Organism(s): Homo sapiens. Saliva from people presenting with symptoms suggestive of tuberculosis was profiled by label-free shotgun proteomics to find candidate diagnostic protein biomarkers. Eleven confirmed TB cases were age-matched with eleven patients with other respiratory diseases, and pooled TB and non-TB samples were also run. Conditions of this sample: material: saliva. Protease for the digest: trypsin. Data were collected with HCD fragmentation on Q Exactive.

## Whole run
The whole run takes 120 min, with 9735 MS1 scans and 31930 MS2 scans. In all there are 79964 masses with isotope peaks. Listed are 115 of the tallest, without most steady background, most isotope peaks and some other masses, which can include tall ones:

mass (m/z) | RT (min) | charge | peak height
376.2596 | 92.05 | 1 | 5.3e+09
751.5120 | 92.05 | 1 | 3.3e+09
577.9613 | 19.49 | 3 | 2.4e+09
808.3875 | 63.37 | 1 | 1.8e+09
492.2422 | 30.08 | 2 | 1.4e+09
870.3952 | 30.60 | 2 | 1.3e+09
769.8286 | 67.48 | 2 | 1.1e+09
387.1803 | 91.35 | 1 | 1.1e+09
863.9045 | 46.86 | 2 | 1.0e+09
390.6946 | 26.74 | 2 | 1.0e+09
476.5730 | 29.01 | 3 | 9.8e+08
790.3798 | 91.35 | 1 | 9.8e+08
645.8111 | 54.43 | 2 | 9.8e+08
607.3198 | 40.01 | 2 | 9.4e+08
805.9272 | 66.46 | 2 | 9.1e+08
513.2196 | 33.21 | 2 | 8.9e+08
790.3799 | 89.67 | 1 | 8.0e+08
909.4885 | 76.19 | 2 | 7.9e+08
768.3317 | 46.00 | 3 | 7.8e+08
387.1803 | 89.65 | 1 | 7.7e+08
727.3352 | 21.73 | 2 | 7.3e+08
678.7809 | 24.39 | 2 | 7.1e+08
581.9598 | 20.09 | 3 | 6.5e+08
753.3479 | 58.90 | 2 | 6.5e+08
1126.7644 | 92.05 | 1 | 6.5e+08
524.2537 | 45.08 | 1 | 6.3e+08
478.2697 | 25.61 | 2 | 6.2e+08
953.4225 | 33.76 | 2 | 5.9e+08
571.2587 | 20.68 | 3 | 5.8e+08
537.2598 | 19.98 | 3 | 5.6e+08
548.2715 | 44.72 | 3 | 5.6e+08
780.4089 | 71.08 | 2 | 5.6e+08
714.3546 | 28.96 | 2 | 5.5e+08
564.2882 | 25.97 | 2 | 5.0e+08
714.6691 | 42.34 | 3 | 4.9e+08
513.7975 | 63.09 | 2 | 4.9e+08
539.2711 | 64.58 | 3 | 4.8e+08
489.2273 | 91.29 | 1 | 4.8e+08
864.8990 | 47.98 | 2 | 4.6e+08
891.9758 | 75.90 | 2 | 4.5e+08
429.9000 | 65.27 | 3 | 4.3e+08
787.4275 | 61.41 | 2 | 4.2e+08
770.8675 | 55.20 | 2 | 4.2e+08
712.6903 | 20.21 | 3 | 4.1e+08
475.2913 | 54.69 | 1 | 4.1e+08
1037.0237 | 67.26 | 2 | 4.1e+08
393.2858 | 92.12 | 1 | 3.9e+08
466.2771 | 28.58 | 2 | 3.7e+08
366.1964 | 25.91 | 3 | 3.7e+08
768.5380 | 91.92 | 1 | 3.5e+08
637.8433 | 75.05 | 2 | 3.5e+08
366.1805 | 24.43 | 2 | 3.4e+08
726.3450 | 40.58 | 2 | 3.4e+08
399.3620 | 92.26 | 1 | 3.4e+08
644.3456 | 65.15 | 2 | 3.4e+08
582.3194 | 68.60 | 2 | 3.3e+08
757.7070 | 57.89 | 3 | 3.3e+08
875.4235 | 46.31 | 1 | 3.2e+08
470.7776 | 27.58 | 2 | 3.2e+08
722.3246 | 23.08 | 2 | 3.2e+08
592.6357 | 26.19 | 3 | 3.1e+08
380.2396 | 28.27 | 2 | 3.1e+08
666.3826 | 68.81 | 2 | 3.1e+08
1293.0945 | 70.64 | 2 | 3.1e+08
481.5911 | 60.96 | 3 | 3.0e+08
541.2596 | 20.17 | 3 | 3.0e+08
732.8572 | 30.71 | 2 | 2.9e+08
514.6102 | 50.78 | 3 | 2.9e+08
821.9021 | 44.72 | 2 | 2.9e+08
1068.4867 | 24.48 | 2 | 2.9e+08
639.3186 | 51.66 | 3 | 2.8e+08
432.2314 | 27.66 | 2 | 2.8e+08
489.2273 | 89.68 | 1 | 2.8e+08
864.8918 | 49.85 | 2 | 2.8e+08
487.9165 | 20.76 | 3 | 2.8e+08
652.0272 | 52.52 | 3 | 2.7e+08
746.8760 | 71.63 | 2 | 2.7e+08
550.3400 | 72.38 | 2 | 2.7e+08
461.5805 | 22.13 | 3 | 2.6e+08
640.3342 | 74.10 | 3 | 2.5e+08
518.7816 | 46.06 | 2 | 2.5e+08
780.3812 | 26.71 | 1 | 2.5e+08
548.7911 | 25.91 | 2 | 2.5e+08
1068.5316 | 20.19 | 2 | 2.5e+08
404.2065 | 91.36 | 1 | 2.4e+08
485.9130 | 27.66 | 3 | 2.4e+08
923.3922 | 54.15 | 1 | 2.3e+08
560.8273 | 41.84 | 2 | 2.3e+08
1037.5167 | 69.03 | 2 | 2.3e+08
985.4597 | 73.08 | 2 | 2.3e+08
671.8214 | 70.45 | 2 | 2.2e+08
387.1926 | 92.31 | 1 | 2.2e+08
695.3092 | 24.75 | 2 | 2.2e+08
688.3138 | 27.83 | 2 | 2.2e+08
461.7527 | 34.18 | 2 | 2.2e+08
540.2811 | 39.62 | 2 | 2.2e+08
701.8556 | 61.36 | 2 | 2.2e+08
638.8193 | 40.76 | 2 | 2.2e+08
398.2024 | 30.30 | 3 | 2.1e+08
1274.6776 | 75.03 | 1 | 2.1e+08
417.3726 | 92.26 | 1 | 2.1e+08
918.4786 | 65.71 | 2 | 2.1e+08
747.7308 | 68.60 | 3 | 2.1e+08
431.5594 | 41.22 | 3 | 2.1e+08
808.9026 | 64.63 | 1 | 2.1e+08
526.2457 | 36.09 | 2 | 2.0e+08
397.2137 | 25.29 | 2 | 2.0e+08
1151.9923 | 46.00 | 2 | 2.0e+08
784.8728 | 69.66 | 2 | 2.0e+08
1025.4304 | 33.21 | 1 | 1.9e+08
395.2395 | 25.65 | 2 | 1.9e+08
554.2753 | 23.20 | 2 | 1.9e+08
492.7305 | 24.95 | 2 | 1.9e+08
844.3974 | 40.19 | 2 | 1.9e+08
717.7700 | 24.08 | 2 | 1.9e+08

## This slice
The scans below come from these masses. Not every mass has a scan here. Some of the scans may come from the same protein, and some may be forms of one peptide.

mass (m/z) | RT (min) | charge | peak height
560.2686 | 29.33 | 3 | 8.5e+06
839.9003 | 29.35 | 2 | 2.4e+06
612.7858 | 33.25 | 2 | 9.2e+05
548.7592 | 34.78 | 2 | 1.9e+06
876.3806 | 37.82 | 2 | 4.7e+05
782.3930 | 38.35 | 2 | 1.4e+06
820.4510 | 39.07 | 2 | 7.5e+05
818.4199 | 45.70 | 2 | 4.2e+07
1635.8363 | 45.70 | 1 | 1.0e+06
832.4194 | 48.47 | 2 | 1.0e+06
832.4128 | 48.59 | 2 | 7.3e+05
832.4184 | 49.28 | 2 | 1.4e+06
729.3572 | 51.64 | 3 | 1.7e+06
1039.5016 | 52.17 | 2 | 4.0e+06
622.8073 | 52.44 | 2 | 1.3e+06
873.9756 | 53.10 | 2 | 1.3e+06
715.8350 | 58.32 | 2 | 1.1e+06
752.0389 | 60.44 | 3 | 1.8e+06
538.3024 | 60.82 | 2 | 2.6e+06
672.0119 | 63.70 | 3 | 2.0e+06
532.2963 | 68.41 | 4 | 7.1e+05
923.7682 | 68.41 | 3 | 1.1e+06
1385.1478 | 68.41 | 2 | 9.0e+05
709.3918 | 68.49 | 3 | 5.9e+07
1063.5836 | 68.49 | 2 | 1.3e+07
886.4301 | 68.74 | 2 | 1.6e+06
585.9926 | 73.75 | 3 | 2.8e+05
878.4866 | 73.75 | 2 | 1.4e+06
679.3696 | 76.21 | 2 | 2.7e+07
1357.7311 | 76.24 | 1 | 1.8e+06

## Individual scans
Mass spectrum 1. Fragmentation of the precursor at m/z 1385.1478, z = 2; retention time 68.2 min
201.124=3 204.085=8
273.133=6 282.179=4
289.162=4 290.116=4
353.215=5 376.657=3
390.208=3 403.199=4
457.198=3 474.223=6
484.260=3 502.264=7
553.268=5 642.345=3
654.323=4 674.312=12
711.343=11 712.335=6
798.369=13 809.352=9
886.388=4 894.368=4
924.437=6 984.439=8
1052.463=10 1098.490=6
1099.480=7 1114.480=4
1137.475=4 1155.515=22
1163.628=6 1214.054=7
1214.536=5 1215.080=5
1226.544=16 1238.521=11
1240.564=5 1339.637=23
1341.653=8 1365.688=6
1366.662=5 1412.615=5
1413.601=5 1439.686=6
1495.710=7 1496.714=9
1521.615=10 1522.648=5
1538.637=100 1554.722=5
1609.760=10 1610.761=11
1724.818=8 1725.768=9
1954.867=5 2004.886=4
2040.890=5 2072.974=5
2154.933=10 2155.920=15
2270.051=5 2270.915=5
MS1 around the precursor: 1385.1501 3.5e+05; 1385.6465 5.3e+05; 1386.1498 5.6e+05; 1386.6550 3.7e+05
Ion assignments: y13 1339.637; y11 1155.515; y12 1226.544; y21 isotope 2155.920; y8 798.369; y16 isotope 1610.761; y7 711.343; y21 2154.933; y16 1609.760; y15 isotope 1496.714; y9 984.439; y17 1724.818; b5 502.264; y15 1495.710; y10 1098.490; b14-NH3 1413.601; y20 2040.890; y5 553.268; b19-NH3 1954.867; b14-H2O 1412.615; b4-H2O 353.215; internal-LSAM 403.199; y6 654.323; internal-SAM 290.116; b3-H2O 282.179; y3 289.162; y4 390.208; b5-H2O 484.260
Proposed peptide: VLSAMINSNDDNGVLAGNWSGTYTGGR (near certain)

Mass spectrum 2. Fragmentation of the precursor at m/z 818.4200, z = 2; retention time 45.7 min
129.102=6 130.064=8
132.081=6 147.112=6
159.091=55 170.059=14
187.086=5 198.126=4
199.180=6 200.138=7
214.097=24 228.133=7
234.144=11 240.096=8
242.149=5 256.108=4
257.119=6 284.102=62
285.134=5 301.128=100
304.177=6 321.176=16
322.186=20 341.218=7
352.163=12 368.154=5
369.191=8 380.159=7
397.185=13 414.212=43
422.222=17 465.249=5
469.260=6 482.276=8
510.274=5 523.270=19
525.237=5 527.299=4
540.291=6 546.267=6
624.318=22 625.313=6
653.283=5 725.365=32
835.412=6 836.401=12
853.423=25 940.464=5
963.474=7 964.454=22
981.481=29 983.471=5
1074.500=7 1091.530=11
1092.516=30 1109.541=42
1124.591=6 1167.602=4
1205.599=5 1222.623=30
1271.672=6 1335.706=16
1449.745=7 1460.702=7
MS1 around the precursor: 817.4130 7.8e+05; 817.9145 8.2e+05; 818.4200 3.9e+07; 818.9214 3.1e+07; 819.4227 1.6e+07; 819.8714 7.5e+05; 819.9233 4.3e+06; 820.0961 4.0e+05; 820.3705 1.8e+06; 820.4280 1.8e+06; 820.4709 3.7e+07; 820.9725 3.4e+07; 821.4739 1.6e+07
Ion assignments: b2 301.128; b2-NH3 284.102; immonium W 159.091; b3 414.212; y10 1109.541; y7 725.365; y10-NH3 1092.516; y11 1222.623; y9 981.481; y8 853.423; y6 624.318; y9-NH3 964.454; y5 523.270; y4 422.222; y12 1335.706; y3 321.176; b3-NH3 397.185; y8-NH3 836.401; y10-H2O 1091.530; y2 234.144; internal-NL 228.133; y9-H2O 963.474; internal-NLL 341.218; internal-NL-CO 200.138; y13 1449.745; y10-H2O++ 546.267; y8-H2O 835.412; y1 147.112; y1-H2O 129.102; internal-LQ 242.149; b4-NH3 510.274; y11-NH3 1205.599; b4 527.299
Proposed peptide: WNLLQQQTTTTSSK (near certain)

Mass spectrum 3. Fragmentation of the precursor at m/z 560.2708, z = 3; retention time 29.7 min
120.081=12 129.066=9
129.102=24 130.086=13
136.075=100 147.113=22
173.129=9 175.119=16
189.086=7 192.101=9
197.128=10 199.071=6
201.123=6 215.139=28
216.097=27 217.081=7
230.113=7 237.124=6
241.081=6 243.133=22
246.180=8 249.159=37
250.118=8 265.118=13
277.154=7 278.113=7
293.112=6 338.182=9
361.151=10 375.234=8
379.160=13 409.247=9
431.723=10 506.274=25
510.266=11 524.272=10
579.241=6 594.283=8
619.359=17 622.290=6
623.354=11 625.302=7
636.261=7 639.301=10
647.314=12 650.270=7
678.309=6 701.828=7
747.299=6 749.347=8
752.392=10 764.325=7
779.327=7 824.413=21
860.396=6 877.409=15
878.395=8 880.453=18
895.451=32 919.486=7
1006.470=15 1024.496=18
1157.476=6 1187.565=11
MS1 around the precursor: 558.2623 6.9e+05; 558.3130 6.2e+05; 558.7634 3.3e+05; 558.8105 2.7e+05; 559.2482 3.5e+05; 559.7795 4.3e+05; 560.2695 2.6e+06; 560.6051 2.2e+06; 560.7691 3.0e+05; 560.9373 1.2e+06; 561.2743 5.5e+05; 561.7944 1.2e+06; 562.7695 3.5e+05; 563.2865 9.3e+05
Ion assignments: immonium Y 136.075; a2 249.159; y8 895.451; y1-H2O 129.102; y1 147.113; y7 824.413; y9 1024.496; y1-NH3 130.086; internal-YTN 379.160; y10 1187.565; internal-YTN-H2O 361.151; y4 524.272; y5 639.301; y3 409.247; y2 246.180; y10++ 594.283; y12++ 701.828; b2 277.154
Proposed peptide: IYTNYEAGKDDYVK (near certain)

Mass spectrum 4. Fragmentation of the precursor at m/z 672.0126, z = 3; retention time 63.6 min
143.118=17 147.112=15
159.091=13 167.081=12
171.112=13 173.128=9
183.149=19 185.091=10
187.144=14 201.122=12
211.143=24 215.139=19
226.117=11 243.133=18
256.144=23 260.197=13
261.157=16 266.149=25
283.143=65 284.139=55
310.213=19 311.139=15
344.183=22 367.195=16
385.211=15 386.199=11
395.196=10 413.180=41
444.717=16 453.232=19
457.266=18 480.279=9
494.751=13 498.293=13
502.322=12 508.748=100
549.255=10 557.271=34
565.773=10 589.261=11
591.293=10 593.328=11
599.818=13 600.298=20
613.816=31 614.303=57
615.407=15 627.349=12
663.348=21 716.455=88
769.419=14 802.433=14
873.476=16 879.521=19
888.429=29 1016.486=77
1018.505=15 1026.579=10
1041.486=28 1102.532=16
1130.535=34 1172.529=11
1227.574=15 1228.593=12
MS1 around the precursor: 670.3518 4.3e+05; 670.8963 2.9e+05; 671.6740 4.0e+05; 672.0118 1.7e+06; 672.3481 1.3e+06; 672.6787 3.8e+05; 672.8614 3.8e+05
Ion assignments: none
Proposed peptide: none found

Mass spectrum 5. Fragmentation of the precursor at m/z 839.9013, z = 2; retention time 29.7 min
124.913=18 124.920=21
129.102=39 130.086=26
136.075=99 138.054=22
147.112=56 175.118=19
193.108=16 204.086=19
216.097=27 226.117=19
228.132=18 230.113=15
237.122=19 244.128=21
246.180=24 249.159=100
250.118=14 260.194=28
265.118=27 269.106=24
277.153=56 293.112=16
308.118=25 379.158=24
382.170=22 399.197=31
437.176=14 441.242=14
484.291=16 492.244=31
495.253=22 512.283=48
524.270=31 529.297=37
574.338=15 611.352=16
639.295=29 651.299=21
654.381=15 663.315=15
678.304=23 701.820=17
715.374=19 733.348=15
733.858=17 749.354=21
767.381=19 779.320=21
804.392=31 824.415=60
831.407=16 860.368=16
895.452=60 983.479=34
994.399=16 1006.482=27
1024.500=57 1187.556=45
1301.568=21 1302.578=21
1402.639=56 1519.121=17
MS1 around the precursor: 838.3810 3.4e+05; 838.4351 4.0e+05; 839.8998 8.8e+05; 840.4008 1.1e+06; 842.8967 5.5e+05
Same neutral mass as scan 3, in a different charge state and at about the same time. Shared peaks include that scan's y2, y4, y5, y7, y8, y9, y10 and y12++.
Ion assignments: a2 249.159; immonium Y 136.075; y7 824.415; y8 895.452; y9 1024.500; b2 277.153; y1 147.112; y12 1402.639; y10 1187.556; y1-H2O 129.102; b4 492.244; y4 524.270; y5 639.295; internal-YT 265.118; internal-TN 216.097; y9-H2O 1006.482; y1-NH3 130.086; internal-YTN 379.158; y2 246.180; y11++ 651.299; internal-KD 244.128; y6 767.381; internal-YT-CO 237.122; y12++ 701.820; internal-YE 293.112
Proposed peptide: IYTNYEAGKDDYVK (near certain)

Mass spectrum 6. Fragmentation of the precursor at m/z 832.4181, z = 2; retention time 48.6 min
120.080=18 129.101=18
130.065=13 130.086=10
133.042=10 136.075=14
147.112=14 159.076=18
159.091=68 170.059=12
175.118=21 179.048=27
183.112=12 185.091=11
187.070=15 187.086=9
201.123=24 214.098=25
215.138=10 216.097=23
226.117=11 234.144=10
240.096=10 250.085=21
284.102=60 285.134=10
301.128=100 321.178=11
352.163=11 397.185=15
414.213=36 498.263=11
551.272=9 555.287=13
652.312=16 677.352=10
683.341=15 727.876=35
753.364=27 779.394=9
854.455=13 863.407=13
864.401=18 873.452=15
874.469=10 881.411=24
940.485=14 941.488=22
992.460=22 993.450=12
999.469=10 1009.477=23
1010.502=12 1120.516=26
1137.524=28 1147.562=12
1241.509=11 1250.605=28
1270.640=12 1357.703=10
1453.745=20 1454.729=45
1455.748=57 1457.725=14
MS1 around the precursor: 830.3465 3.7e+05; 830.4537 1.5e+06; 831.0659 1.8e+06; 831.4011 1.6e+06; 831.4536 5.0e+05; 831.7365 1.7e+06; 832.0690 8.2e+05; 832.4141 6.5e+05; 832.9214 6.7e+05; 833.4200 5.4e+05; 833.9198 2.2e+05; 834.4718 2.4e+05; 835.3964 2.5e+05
Ion assignments: b2 301.128; immonium W 159.091; b2-NH3 284.102; b3 414.213; y10 1137.524; y11 1250.605; y7 753.364; y10-NH3 1120.516; y8 881.411; y9 1009.477; y9-NH3 992.460; y8-NH3 864.401; y1-H2O 129.101; y6 652.312; b3-NH3 397.185; y1 147.112; y8-H2O 863.407; y3 321.178; internal-LQQQ 498.263; y2 234.144; y1-NH3 130.086; y5 551.272
Proposed peptide: WNLLQQQTTT(+27.99)TSSK (toss-up); WNLLQQQTTTT(+27.99)SSK (toss-up)

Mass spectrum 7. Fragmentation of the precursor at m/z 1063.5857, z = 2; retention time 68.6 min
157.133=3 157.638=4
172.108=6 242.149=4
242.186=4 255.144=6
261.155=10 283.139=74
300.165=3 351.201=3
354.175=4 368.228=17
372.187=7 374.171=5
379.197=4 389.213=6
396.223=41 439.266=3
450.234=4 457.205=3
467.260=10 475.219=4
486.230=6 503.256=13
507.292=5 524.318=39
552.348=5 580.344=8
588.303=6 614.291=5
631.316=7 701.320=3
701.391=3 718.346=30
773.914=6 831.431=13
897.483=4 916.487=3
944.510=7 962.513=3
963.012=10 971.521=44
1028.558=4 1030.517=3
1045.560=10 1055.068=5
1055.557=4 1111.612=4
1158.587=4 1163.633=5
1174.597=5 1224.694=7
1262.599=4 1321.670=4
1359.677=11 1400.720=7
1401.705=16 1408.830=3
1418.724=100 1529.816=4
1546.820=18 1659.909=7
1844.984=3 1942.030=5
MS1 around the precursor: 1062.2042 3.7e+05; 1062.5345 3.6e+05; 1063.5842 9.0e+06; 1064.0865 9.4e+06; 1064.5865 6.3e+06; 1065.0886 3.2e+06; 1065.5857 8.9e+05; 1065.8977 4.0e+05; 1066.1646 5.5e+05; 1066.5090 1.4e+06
Ion assignments: y13 1418.724; internal-PGQ 283.139; y18++ 971.521; internal-LPGQ 396.223; internal-PGQLK 524.318; y7 718.346; y14 1546.820; y13-NH3 1401.705; y5 503.256; y8 831.431; b5 467.260; y18-NH3++ 963.012; y3 261.155; y10 1045.560; b6 580.344; y6 631.316; y4-NH3 372.187; y9 944.510; y15 1659.909; y13-H2O 1400.720; y4 389.213; y5-NH3 486.230; y14++ 773.914; internal-PFETL 588.303; y6-NH3 614.291; y11 1174.597; p-NH3++ 1055.068; a6 552.348; internal-PFE 374.171; y18 1942.030; y12 1321.670; internal-LK 242.186; b5-NH3 450.234; internal-QL 242.149; internal-PFET 475.219; y7-NH3 701.320; b13 1408.830; a5 439.266; a2 157.133; y18-H2O++ 962.513; y17 1844.984
Proposed peptide: ALPGQLKPFETLLSQNQGGK (near certain)

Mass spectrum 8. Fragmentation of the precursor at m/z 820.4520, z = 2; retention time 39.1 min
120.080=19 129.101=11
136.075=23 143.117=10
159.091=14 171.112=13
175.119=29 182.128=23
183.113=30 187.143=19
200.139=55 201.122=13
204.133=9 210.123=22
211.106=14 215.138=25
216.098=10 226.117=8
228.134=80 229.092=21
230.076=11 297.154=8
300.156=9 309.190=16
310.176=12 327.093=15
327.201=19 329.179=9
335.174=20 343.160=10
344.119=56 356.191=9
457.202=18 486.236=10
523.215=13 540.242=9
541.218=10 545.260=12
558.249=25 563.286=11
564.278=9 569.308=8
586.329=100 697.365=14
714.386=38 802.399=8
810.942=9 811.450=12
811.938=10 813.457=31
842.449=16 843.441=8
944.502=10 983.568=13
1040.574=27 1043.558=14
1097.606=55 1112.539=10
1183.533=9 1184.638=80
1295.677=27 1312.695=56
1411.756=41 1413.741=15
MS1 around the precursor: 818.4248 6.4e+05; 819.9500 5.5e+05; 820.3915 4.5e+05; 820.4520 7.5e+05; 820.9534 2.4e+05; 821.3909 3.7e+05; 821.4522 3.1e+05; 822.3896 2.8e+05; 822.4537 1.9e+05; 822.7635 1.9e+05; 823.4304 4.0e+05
Ion assignments: y6 586.329; internal-GGL 228.134; y13 1184.638; y12 1097.606; b8 714.386; y8 813.457; y1 175.119; y14-H2O 1295.677; y11 1040.574; internal-GGLV 327.201; y10 983.568; p-H2O++ 811.450; p-NH3++ 811.938; y6-NH3 569.308
Proposed peptide: KVVESGGGLVQPGGSLR (very likely)

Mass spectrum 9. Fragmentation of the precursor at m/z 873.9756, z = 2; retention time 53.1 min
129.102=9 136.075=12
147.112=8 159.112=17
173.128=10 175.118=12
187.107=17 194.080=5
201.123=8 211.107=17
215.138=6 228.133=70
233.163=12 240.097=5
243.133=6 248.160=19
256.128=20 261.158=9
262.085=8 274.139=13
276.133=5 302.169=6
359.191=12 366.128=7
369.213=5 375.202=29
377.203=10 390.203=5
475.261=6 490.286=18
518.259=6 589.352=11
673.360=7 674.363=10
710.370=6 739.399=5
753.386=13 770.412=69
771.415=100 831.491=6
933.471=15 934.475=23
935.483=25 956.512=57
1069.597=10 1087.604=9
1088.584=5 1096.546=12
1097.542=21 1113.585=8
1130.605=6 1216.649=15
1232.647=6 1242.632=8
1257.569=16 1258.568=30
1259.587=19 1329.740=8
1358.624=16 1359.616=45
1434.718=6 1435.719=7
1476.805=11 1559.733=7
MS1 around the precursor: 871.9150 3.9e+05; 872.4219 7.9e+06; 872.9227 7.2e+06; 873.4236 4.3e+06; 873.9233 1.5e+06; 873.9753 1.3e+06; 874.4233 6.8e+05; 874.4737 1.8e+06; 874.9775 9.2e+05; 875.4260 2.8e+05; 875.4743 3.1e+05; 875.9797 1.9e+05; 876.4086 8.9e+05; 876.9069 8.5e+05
Ion assignments: none
Proposed peptide: unassigned

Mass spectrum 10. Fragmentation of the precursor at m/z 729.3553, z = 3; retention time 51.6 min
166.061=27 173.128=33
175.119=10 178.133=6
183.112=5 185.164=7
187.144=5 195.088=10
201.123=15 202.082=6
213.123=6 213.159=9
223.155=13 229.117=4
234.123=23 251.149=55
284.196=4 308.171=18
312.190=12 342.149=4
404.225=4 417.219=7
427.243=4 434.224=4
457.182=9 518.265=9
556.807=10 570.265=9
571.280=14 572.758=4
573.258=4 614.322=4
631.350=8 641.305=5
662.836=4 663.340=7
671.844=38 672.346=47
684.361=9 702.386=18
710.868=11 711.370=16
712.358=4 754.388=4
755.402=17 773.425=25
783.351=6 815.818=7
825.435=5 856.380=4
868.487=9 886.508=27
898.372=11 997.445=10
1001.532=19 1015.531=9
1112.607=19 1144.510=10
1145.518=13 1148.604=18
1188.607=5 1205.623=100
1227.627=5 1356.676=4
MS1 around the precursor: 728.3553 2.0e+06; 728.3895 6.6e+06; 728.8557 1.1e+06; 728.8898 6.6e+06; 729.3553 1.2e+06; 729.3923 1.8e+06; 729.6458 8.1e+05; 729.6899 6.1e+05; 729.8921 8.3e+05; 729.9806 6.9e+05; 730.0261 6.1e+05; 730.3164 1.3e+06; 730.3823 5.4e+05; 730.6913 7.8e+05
Ion assignments: y9 isotope 1145.518; y7 898.372; y9 1144.510; y1 175.119; y8 997.445; y3 417.219; y6 783.351; y9++ isotope 573.258; y9++ 572.758; y11 1356.676
Proposed peptide: GFVPSDRALVFVDNHDNQR (likely)

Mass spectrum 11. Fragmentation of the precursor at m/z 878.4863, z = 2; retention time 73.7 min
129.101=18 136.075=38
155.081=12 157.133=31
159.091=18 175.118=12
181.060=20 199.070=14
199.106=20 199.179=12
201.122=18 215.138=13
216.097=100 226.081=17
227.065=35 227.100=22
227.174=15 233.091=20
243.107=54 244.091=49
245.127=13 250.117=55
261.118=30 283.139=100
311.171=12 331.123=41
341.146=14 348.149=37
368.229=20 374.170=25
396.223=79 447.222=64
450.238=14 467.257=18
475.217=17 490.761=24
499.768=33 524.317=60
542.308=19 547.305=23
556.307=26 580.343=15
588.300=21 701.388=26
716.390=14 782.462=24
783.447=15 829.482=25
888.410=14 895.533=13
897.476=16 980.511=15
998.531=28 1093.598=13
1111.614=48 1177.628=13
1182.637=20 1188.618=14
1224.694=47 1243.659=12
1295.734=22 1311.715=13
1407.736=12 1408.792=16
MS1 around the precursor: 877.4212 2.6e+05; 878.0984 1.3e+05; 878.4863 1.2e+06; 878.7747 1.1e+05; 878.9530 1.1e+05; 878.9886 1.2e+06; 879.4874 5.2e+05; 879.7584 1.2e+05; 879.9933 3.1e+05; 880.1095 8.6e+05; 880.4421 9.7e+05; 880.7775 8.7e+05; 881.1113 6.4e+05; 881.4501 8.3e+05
Relative to scan 7, the neutral mass is about 370.20 Da lighter. The peaks in common include that scan's b5 and b6. Moved by the same mass: that scan's y6 to 261.118 (y2 here), y7 to 348.149 (y3 here).
Ion assignments: y2-H2O 243.107; y2-NH3 244.091; y3-NH3 331.123; y3 348.149; a2 157.133; y2 261.118; y5-H2O 556.307; b12 1295.734; b11 1182.637; b5 467.257; b13 1408.792; b6 580.343; b5-NH3 450.238
Proposed peptide: ALPGQLKPFETLLSQN (very likely)

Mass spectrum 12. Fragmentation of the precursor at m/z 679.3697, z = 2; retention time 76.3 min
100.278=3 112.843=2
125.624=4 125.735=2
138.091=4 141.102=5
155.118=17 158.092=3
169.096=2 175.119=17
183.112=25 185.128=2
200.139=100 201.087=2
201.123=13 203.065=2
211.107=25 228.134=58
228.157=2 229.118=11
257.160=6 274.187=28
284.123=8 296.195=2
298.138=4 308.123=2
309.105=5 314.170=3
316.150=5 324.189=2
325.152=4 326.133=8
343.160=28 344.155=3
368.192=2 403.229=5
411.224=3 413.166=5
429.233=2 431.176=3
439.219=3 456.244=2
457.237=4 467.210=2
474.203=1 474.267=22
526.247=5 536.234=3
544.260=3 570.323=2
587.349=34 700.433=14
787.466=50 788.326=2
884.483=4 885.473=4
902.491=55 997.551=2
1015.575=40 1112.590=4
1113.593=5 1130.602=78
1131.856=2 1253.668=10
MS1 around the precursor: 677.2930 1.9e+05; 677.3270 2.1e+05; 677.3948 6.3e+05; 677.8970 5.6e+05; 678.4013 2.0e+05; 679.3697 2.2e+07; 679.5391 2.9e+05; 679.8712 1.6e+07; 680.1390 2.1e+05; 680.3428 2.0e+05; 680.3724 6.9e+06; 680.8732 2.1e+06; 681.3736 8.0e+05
Ion assignments: a2 200.139; y10 1130.602; b2 228.134; y8 902.491; y7 787.466; y9 1015.575; y5 587.349; y2 274.187; b3 343.160; internal-SI-H2O 183.112; b2-NH3 211.107; y4 474.267; y1 175.119; y6 700.433; internal-SI 201.123; internal-LD 229.118; b3-NH3 326.133; y2-NH3 257.160; y3 403.229; internal-LDS 316.150; internal-LDS-H2O 298.138; y4-NH3 457.237; b3-H2O 325.152; y10-H2O 1112.590; y8-NH3 885.473; internal-DLDS 431.176; y1-NH3 158.092; internal-IAE 314.170; b4-NH3 439.219; b4 456.244; internal-LDSI 429.233; internal-AE 201.087; y5-NH3 570.323; internal-IA 185.128; internal-DS 203.065
Proposed peptide: NLDLDSIIAEVR (near certain)

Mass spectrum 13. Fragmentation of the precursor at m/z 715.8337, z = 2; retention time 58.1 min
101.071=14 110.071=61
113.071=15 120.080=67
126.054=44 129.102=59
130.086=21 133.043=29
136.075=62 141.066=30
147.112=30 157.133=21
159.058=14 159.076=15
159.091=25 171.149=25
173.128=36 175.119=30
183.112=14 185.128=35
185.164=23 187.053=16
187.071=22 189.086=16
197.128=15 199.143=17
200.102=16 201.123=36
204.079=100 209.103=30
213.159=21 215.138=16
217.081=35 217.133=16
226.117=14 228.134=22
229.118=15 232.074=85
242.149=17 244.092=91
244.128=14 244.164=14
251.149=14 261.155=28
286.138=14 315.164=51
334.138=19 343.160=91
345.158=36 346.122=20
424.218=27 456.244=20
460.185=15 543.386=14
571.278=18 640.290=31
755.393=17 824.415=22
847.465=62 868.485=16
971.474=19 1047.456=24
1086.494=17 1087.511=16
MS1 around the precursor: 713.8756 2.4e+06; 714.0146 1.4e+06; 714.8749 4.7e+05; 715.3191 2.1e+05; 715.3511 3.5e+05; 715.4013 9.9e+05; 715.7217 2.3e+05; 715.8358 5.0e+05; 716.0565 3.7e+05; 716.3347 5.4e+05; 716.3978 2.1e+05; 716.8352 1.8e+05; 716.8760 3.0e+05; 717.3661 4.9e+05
Ion assignments: a2 204.079; b2 232.074; immonium F 120.080; immonium Y 136.075; y1-H2O 129.102; b3 345.158; y5 640.290; y1 147.112; a1 133.043; y2 261.155; y3 424.218; y7 824.415; y1-NH3 130.086; y8 971.474; internal-DFA 334.138; b4 460.185; y2-NH3 244.128
Proposed peptide: C(+57.02)ALDFAISEYNK (near certain)

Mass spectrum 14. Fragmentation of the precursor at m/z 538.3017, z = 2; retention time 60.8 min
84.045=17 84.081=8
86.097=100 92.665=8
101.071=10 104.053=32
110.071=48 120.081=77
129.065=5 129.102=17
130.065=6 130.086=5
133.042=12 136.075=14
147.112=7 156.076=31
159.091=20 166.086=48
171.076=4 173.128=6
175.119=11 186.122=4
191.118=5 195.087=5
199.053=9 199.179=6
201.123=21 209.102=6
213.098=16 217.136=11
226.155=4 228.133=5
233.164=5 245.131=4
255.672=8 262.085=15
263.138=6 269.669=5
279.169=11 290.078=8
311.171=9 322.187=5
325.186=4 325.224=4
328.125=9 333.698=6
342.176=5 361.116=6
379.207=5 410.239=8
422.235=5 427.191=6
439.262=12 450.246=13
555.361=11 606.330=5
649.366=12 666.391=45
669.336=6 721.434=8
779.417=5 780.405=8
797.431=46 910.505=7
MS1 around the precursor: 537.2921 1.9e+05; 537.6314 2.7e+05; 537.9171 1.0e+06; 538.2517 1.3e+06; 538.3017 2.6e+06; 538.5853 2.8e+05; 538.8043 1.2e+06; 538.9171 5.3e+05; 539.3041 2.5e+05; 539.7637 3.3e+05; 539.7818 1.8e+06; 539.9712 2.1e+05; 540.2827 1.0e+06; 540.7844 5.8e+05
Ion assignments: immonium L/I 86.097; immonium F 120.081; y1 166.086; b7 797.431; b6 666.391; immonium M 104.053; immonium Q-NH3 84.045; b6-NH3 649.366; b4 439.262; internal-ML-CO 217.136; y2 279.169; immonium Q 101.071; internal-PVN 311.171; b7-NH3 780.405; immonium K-NH3 84.081; internal-PVNV 410.239; b8 910.505; internal-PVNVQM 669.336; b6++ 333.698; b4-NH3 422.235; internal-NVQ 342.176; b7-H2O 779.417; internal-VQ 228.133; b5++ 269.669; b3 325.224; b2 226.155; internal-ML 245.131; b6-NH3++ 325.186
Proposed peptide: KPVNVQMLF (near certain)

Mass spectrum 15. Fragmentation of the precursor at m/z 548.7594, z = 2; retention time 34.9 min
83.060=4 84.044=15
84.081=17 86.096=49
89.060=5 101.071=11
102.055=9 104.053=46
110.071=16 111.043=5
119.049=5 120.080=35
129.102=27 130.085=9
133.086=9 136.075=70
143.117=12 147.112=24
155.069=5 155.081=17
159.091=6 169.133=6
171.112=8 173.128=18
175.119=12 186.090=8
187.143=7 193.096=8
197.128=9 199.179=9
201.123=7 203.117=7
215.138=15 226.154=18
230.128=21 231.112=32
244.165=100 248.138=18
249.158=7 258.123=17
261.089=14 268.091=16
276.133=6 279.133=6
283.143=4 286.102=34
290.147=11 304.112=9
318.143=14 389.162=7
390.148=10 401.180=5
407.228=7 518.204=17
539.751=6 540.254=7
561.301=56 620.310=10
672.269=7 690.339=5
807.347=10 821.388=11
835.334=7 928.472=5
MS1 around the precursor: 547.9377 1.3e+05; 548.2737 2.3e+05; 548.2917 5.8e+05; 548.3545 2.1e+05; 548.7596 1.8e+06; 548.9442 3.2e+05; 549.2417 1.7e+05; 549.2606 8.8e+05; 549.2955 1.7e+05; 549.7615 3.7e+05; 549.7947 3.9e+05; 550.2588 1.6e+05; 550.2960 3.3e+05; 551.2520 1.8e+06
Ion assignments: y2 244.165; immonium Y 136.075; y5 561.301; immonium M 104.053; immonium F 120.080; y1-H2O 129.102; y1 147.112; y2-H2O 226.154; a2 248.138; internal-PG 155.081; immonium K-NH3 84.081; b2-H2O 258.123; b4-H2O 518.204; immonium E-H2O 84.044; internal-PGY 318.143; internal-ME 261.089; a1 101.071; y7 821.388; b3-NH3 390.148; y1-NH3 130.085; immonium E 102.055; y3 407.228; p-H2O++ isotope 540.254; b3-H2O 389.162; b7-H2O 835.334; b2 276.133; p-H2O++ 539.751; y6 690.339
Proposed peptide: QFMEPGYPK (near certain)

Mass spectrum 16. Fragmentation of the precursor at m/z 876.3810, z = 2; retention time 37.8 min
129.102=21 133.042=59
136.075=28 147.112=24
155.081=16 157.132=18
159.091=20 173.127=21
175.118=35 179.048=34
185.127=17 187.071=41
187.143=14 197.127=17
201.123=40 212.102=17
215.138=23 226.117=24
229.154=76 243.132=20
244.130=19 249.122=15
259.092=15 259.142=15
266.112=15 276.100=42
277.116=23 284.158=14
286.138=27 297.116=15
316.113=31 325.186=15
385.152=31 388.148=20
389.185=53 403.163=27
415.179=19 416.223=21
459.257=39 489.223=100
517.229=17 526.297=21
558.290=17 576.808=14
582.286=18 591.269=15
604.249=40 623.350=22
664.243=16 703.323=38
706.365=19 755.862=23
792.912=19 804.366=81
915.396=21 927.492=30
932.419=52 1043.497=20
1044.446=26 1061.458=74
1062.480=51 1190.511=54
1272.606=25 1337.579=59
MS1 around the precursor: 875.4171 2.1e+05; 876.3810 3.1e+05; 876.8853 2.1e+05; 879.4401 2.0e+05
Ion assignments: y4 489.223; y7 804.366; y9 1061.458; immonium C(cam) 133.042; y11 1337.579; y10 1190.511; y8 932.419; y2 276.100; y5 604.249; y6 703.323; y1 179.048; internal-GEE 316.113; b3 286.138; y9-NH3 1044.446; a2 129.102; y8-NH3 915.396; b4 415.179
Proposed peptide: VGEEFEEQTVDGRPC(+57.02) (near certain)

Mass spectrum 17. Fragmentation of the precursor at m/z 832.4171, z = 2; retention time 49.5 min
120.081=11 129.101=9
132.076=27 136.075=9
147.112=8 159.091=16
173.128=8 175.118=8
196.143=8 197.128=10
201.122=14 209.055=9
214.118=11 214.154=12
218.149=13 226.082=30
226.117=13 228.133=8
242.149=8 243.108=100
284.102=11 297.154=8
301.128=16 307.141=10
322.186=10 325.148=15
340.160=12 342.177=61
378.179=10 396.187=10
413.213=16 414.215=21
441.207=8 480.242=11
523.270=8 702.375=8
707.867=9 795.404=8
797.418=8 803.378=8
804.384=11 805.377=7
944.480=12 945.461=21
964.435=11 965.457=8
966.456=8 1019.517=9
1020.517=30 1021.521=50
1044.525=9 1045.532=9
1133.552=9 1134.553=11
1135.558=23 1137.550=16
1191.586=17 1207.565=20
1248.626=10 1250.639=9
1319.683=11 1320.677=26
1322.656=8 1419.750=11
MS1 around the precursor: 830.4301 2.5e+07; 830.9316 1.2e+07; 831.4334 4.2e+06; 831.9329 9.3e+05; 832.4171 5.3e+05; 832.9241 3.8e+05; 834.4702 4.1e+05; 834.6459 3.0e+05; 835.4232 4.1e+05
Ion assignments: b2 243.108; b3 342.177; b2-NH3 226.082; b4 413.213; b3-NH3 325.148; y2-NH3 201.122; y2 218.149; immonium F 120.081; y4 480.242; b4-NH3 396.187; y1-H2O 129.101; y1 147.112
Proposed peptide: NQVAMNPTNTIFDAK (likely)

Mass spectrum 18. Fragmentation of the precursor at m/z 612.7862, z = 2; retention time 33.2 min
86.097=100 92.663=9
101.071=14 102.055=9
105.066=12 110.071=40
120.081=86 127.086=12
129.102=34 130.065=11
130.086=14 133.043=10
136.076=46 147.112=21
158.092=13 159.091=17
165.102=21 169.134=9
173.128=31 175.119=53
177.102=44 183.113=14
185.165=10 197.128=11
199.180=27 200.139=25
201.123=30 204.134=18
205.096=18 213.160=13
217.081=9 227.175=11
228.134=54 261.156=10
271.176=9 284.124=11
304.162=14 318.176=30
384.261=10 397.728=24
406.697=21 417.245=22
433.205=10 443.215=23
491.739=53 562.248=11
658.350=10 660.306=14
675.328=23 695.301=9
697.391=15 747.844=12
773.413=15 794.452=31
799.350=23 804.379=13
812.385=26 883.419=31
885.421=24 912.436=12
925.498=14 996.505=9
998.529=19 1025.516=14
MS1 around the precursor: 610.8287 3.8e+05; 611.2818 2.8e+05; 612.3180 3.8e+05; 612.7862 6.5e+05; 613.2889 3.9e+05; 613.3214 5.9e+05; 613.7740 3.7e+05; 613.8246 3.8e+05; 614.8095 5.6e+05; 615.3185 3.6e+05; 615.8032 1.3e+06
Ion assignments: immonium L/I 86.097; immonium F 120.081; a2 177.102; y1-H2O 129.102; y4 318.176; y5 417.245; y1 147.112; y2 204.134; b2 205.096; y9 773.413; y1-NH3 130.086; immonium C(cam) 133.043; y3 261.156
Proposed peptide: GFSC(+57.02)GS(+27.99)AIVGGGK (likely)

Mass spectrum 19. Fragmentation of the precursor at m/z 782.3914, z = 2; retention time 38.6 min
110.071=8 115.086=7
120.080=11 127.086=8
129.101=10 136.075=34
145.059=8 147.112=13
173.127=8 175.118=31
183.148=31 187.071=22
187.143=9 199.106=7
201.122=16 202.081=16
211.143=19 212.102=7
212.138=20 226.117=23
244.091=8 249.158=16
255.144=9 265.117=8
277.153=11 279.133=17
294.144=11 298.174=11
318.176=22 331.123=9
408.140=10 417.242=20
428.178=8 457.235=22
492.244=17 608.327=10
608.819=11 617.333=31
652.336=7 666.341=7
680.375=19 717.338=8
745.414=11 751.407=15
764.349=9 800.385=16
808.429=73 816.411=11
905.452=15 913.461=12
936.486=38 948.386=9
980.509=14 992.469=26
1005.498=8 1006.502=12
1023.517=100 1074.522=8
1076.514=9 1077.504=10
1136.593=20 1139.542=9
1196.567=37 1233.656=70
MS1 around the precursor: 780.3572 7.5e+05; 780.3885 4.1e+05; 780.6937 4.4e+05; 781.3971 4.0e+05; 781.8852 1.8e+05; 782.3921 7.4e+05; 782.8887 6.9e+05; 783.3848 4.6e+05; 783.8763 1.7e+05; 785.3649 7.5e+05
Ion assignments: y13 1196.567; y11 992.469; y4 318.176; y5 417.242; y10 905.452; y1 147.112; immonium F 120.080; y9 745.414; y1-H2O 129.101; y12 1139.542; b3 212.102
Proposed peptide: GGPRGFSC(+57.02)GSAIVGGGK (near certain)

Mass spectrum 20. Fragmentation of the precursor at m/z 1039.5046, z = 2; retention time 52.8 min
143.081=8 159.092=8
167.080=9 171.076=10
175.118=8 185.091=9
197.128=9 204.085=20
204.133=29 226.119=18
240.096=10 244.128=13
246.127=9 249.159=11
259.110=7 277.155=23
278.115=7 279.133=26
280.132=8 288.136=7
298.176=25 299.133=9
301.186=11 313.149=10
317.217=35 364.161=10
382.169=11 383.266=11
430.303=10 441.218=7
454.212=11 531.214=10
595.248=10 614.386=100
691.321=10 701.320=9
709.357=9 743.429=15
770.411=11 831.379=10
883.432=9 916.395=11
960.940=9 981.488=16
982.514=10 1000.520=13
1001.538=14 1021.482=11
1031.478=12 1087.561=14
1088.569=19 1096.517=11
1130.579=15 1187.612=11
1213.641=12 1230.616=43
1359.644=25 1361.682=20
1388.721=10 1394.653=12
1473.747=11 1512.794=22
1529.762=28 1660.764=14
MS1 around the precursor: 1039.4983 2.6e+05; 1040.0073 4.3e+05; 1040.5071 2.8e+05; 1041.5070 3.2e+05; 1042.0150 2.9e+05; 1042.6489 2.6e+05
Ion assignments: y6 614.386; y11 1230.616; y3 317.217; y2 204.133; y14 1529.762; internal-PSI 298.176; b3-H2O 226.119; y7 743.429; b3 244.128; y9 1000.520; y4 430.303; b4-H2O 313.149; y9-H2O 982.514; b8-H2O 701.320; b2 143.081
Proposed peptide: AATSSMGLETEEQEPSIIGK (near certain)

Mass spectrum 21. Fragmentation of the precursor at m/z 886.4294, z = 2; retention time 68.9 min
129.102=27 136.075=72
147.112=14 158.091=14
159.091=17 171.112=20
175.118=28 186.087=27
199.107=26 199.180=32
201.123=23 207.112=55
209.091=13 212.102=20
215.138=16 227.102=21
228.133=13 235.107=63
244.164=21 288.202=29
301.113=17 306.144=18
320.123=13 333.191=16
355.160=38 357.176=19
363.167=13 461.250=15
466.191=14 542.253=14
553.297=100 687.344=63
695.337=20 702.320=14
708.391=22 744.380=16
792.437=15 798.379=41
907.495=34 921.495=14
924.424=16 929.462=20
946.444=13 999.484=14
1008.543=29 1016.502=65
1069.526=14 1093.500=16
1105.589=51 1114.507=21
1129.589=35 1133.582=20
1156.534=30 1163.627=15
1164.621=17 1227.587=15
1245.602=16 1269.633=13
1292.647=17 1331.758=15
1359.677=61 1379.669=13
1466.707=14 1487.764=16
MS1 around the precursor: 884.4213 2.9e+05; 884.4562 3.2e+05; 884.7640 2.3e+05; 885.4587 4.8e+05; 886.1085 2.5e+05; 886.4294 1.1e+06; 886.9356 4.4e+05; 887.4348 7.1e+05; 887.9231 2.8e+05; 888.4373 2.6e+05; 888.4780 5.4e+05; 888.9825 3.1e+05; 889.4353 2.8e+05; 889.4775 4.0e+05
Ion assignments: immonium Y 136.075; y8 1016.502; b2 235.107; y5 687.344; a2 207.112; y6-H2O 798.379; internal-PEQ 355.160; y9 1129.589; y1-H2O 129.102; y7 929.462; b3 306.144; y10 1292.647; immonium W 159.091; y2 333.191; y3 461.250; y12 1466.707; y8-NH3 999.484; y1 147.112; y11 1379.669
Proposed peptide: YAASSYLSLT(+27.99)PEQWK (likely); YAASSYLS(+27.99)LTPEQWK (long shot)

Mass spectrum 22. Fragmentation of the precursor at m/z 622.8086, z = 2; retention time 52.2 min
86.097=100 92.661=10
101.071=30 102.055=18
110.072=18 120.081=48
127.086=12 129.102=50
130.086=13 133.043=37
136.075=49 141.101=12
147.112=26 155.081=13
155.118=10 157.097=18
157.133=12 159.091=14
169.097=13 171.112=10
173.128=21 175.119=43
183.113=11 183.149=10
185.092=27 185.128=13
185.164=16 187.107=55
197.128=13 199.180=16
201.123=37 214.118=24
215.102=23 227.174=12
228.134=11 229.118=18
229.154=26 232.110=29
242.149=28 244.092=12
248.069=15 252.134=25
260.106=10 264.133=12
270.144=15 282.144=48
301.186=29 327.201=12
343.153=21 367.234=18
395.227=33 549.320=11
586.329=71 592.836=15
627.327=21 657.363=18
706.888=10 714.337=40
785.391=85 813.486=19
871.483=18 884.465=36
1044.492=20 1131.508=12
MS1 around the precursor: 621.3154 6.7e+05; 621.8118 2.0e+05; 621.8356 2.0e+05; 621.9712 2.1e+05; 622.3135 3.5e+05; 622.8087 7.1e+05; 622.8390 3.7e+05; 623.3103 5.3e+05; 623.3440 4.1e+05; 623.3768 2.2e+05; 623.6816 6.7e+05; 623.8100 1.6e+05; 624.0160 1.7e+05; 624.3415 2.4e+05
Ion assignments: y1-H2O 129.102; b2 201.123; immonium C(cam) 133.043; y8 884.465; y3 301.186; y1 147.112; a2 173.128; y9 1044.492; immonium W 159.091; y1-NH3 130.086; b2-H2O 183.113
Proposed peptide: TVC(+57.02)KPGWDGPK (likely)

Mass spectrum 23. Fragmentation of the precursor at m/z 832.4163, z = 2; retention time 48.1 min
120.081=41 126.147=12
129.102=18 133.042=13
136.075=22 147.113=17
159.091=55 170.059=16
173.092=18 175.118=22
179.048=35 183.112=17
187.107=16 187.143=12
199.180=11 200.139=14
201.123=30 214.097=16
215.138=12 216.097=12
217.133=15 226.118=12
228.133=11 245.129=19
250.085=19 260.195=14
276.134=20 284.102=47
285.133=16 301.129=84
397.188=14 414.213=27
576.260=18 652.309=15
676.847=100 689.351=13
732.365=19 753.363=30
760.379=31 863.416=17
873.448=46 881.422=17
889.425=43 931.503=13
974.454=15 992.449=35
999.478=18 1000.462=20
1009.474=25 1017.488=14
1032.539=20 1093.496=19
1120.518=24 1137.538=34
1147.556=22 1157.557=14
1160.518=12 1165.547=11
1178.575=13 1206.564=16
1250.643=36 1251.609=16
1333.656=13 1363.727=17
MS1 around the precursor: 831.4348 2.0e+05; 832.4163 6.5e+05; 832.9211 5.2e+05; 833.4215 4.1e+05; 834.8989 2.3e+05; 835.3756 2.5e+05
Ion assignments: b2 301.129; immonium W 159.091; b2-NH3 284.102; y9-NH3 992.449; y10 1137.538; y7 753.363; b3 414.213; y9 1009.474; y10-NH3 1120.518; y1-H2O 129.102; y8-H2O 863.416; y8 881.422; y1 147.113; y6 652.309; b3-NH3 397.188
Proposed peptide: WNLLQQQTTTTS(+27.99)SK (long shot); WNLLQQQTTTTSS(+27.99)K (long shot); WNLLQQQTTT(+27.99)TSSK (long shot); WNLLQQQTTTT(+27.99)SSK (long shot)

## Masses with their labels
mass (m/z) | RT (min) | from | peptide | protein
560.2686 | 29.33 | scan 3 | IYTNYEAGKDDYVK | GSTP1
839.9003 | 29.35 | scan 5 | IYTNYEAGKDDYVK | GSTP1
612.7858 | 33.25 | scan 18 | GFSC(+57.02)GS(+27.99)AIVGGGK (uncertain) | KRT4 (or a close relative), a contaminant, if the peptide is right
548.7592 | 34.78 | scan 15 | QFMEPGYPK | MMP8
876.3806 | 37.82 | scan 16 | VGEEFEEQTVDGRPC(+57.02) | CRABP2
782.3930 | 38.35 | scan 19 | GGPRGFSC(+57.02)GSAIVGGGK | KRT4 (or a close relative), a contaminant
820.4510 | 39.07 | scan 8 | KVVESGGGLVQPGGSLR | -
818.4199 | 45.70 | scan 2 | WNLLQQQTTTTSSK | KRT4 (or a close relative), a contaminant
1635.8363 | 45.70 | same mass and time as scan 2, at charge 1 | WNLLQQQTTTTSSK | KRT4 (or a close relative), a contaminant
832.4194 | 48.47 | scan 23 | WNLLQQQTTTTS(+27.99)SK (only a guess) | KRT4 (or a close relative), a contaminant, if the peptide is right
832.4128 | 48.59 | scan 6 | WNLLQQQTTT(+27.99)TSSK (only a guess) | KRT4 (or a close relative), a contaminant, if the peptide is right
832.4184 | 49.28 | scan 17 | NQVAMNPTNTIFDAK (uncertain) | -
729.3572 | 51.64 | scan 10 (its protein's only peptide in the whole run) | GFVPSDRALVFVDNHDNQR (uncertain) | AMY2A, if the peptide is right (rests on one peptide)
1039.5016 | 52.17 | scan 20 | AATSSMGLETEEQEPSIIGK | TGM3
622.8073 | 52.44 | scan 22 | TVC(+57.02)KPGWDGPK (uncertain) | CACNA1C, if the peptide is right
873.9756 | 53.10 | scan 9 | unassigned | -
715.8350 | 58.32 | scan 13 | C(+57.02)ALDFAISEYNK | CST5
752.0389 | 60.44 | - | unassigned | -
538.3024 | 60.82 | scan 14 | KPVNVQMLF | TGM3
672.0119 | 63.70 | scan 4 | unassigned | -
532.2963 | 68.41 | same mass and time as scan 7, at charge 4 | ALPGQLKPFETLLSQNQGGK | GSTP1
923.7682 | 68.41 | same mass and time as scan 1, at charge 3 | VLSAMINSNDDNGVLAGNWSGTYTGGR | TGM3
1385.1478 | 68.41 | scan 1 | VLSAMINSNDDNGVLAGNWSGTYTGGR | TGM3
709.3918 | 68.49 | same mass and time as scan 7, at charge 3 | ALPGQLKPFETLLSQNQGGK | GSTP1
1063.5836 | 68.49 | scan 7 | ALPGQLKPFETLLSQNQGGK | GSTP1
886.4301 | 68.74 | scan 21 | YAASSYLSLT(+27.99)PEQWK (site uncertain) | IGLC2 (or a close relative)
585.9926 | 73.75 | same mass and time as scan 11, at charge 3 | ALPGQLKPFETLLSQN | GSTP1
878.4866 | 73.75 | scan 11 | ALPGQLKPFETLLSQN | GSTP1
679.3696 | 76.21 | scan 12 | NLDLDSIIAEVR | KRT4 (or a close relative), a contaminant
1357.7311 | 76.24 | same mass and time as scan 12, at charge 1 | NLDLDSIIAEVR | KRT4 (or a close relative), a contaminant

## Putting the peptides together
- Scans 1, 14 and 20: 3 peptides of Protein-glutamine gamma-glutamyltransferase E (TGM3, Q08188). These scans cover residues 219-245, 467-486 and 609-617 of its 693 residues.
- Scans 2, 12 and 19: 3 peptides of Keratin, type II cytoskeletal 4 (KRT4, P19013), a common contaminant. These scans cover residues 10-26, 169-182 and 301-312 of its 520 residues. 1 of the peptides could also come from a close relative. Scans 6, 18 and 23 may belong here too.
- Scans 3, 5, 7 and 11: 3 peptides of Glutathione S-transferase P (GSTP1, P09211). These scans cover residues 108-141 of its 210 residues.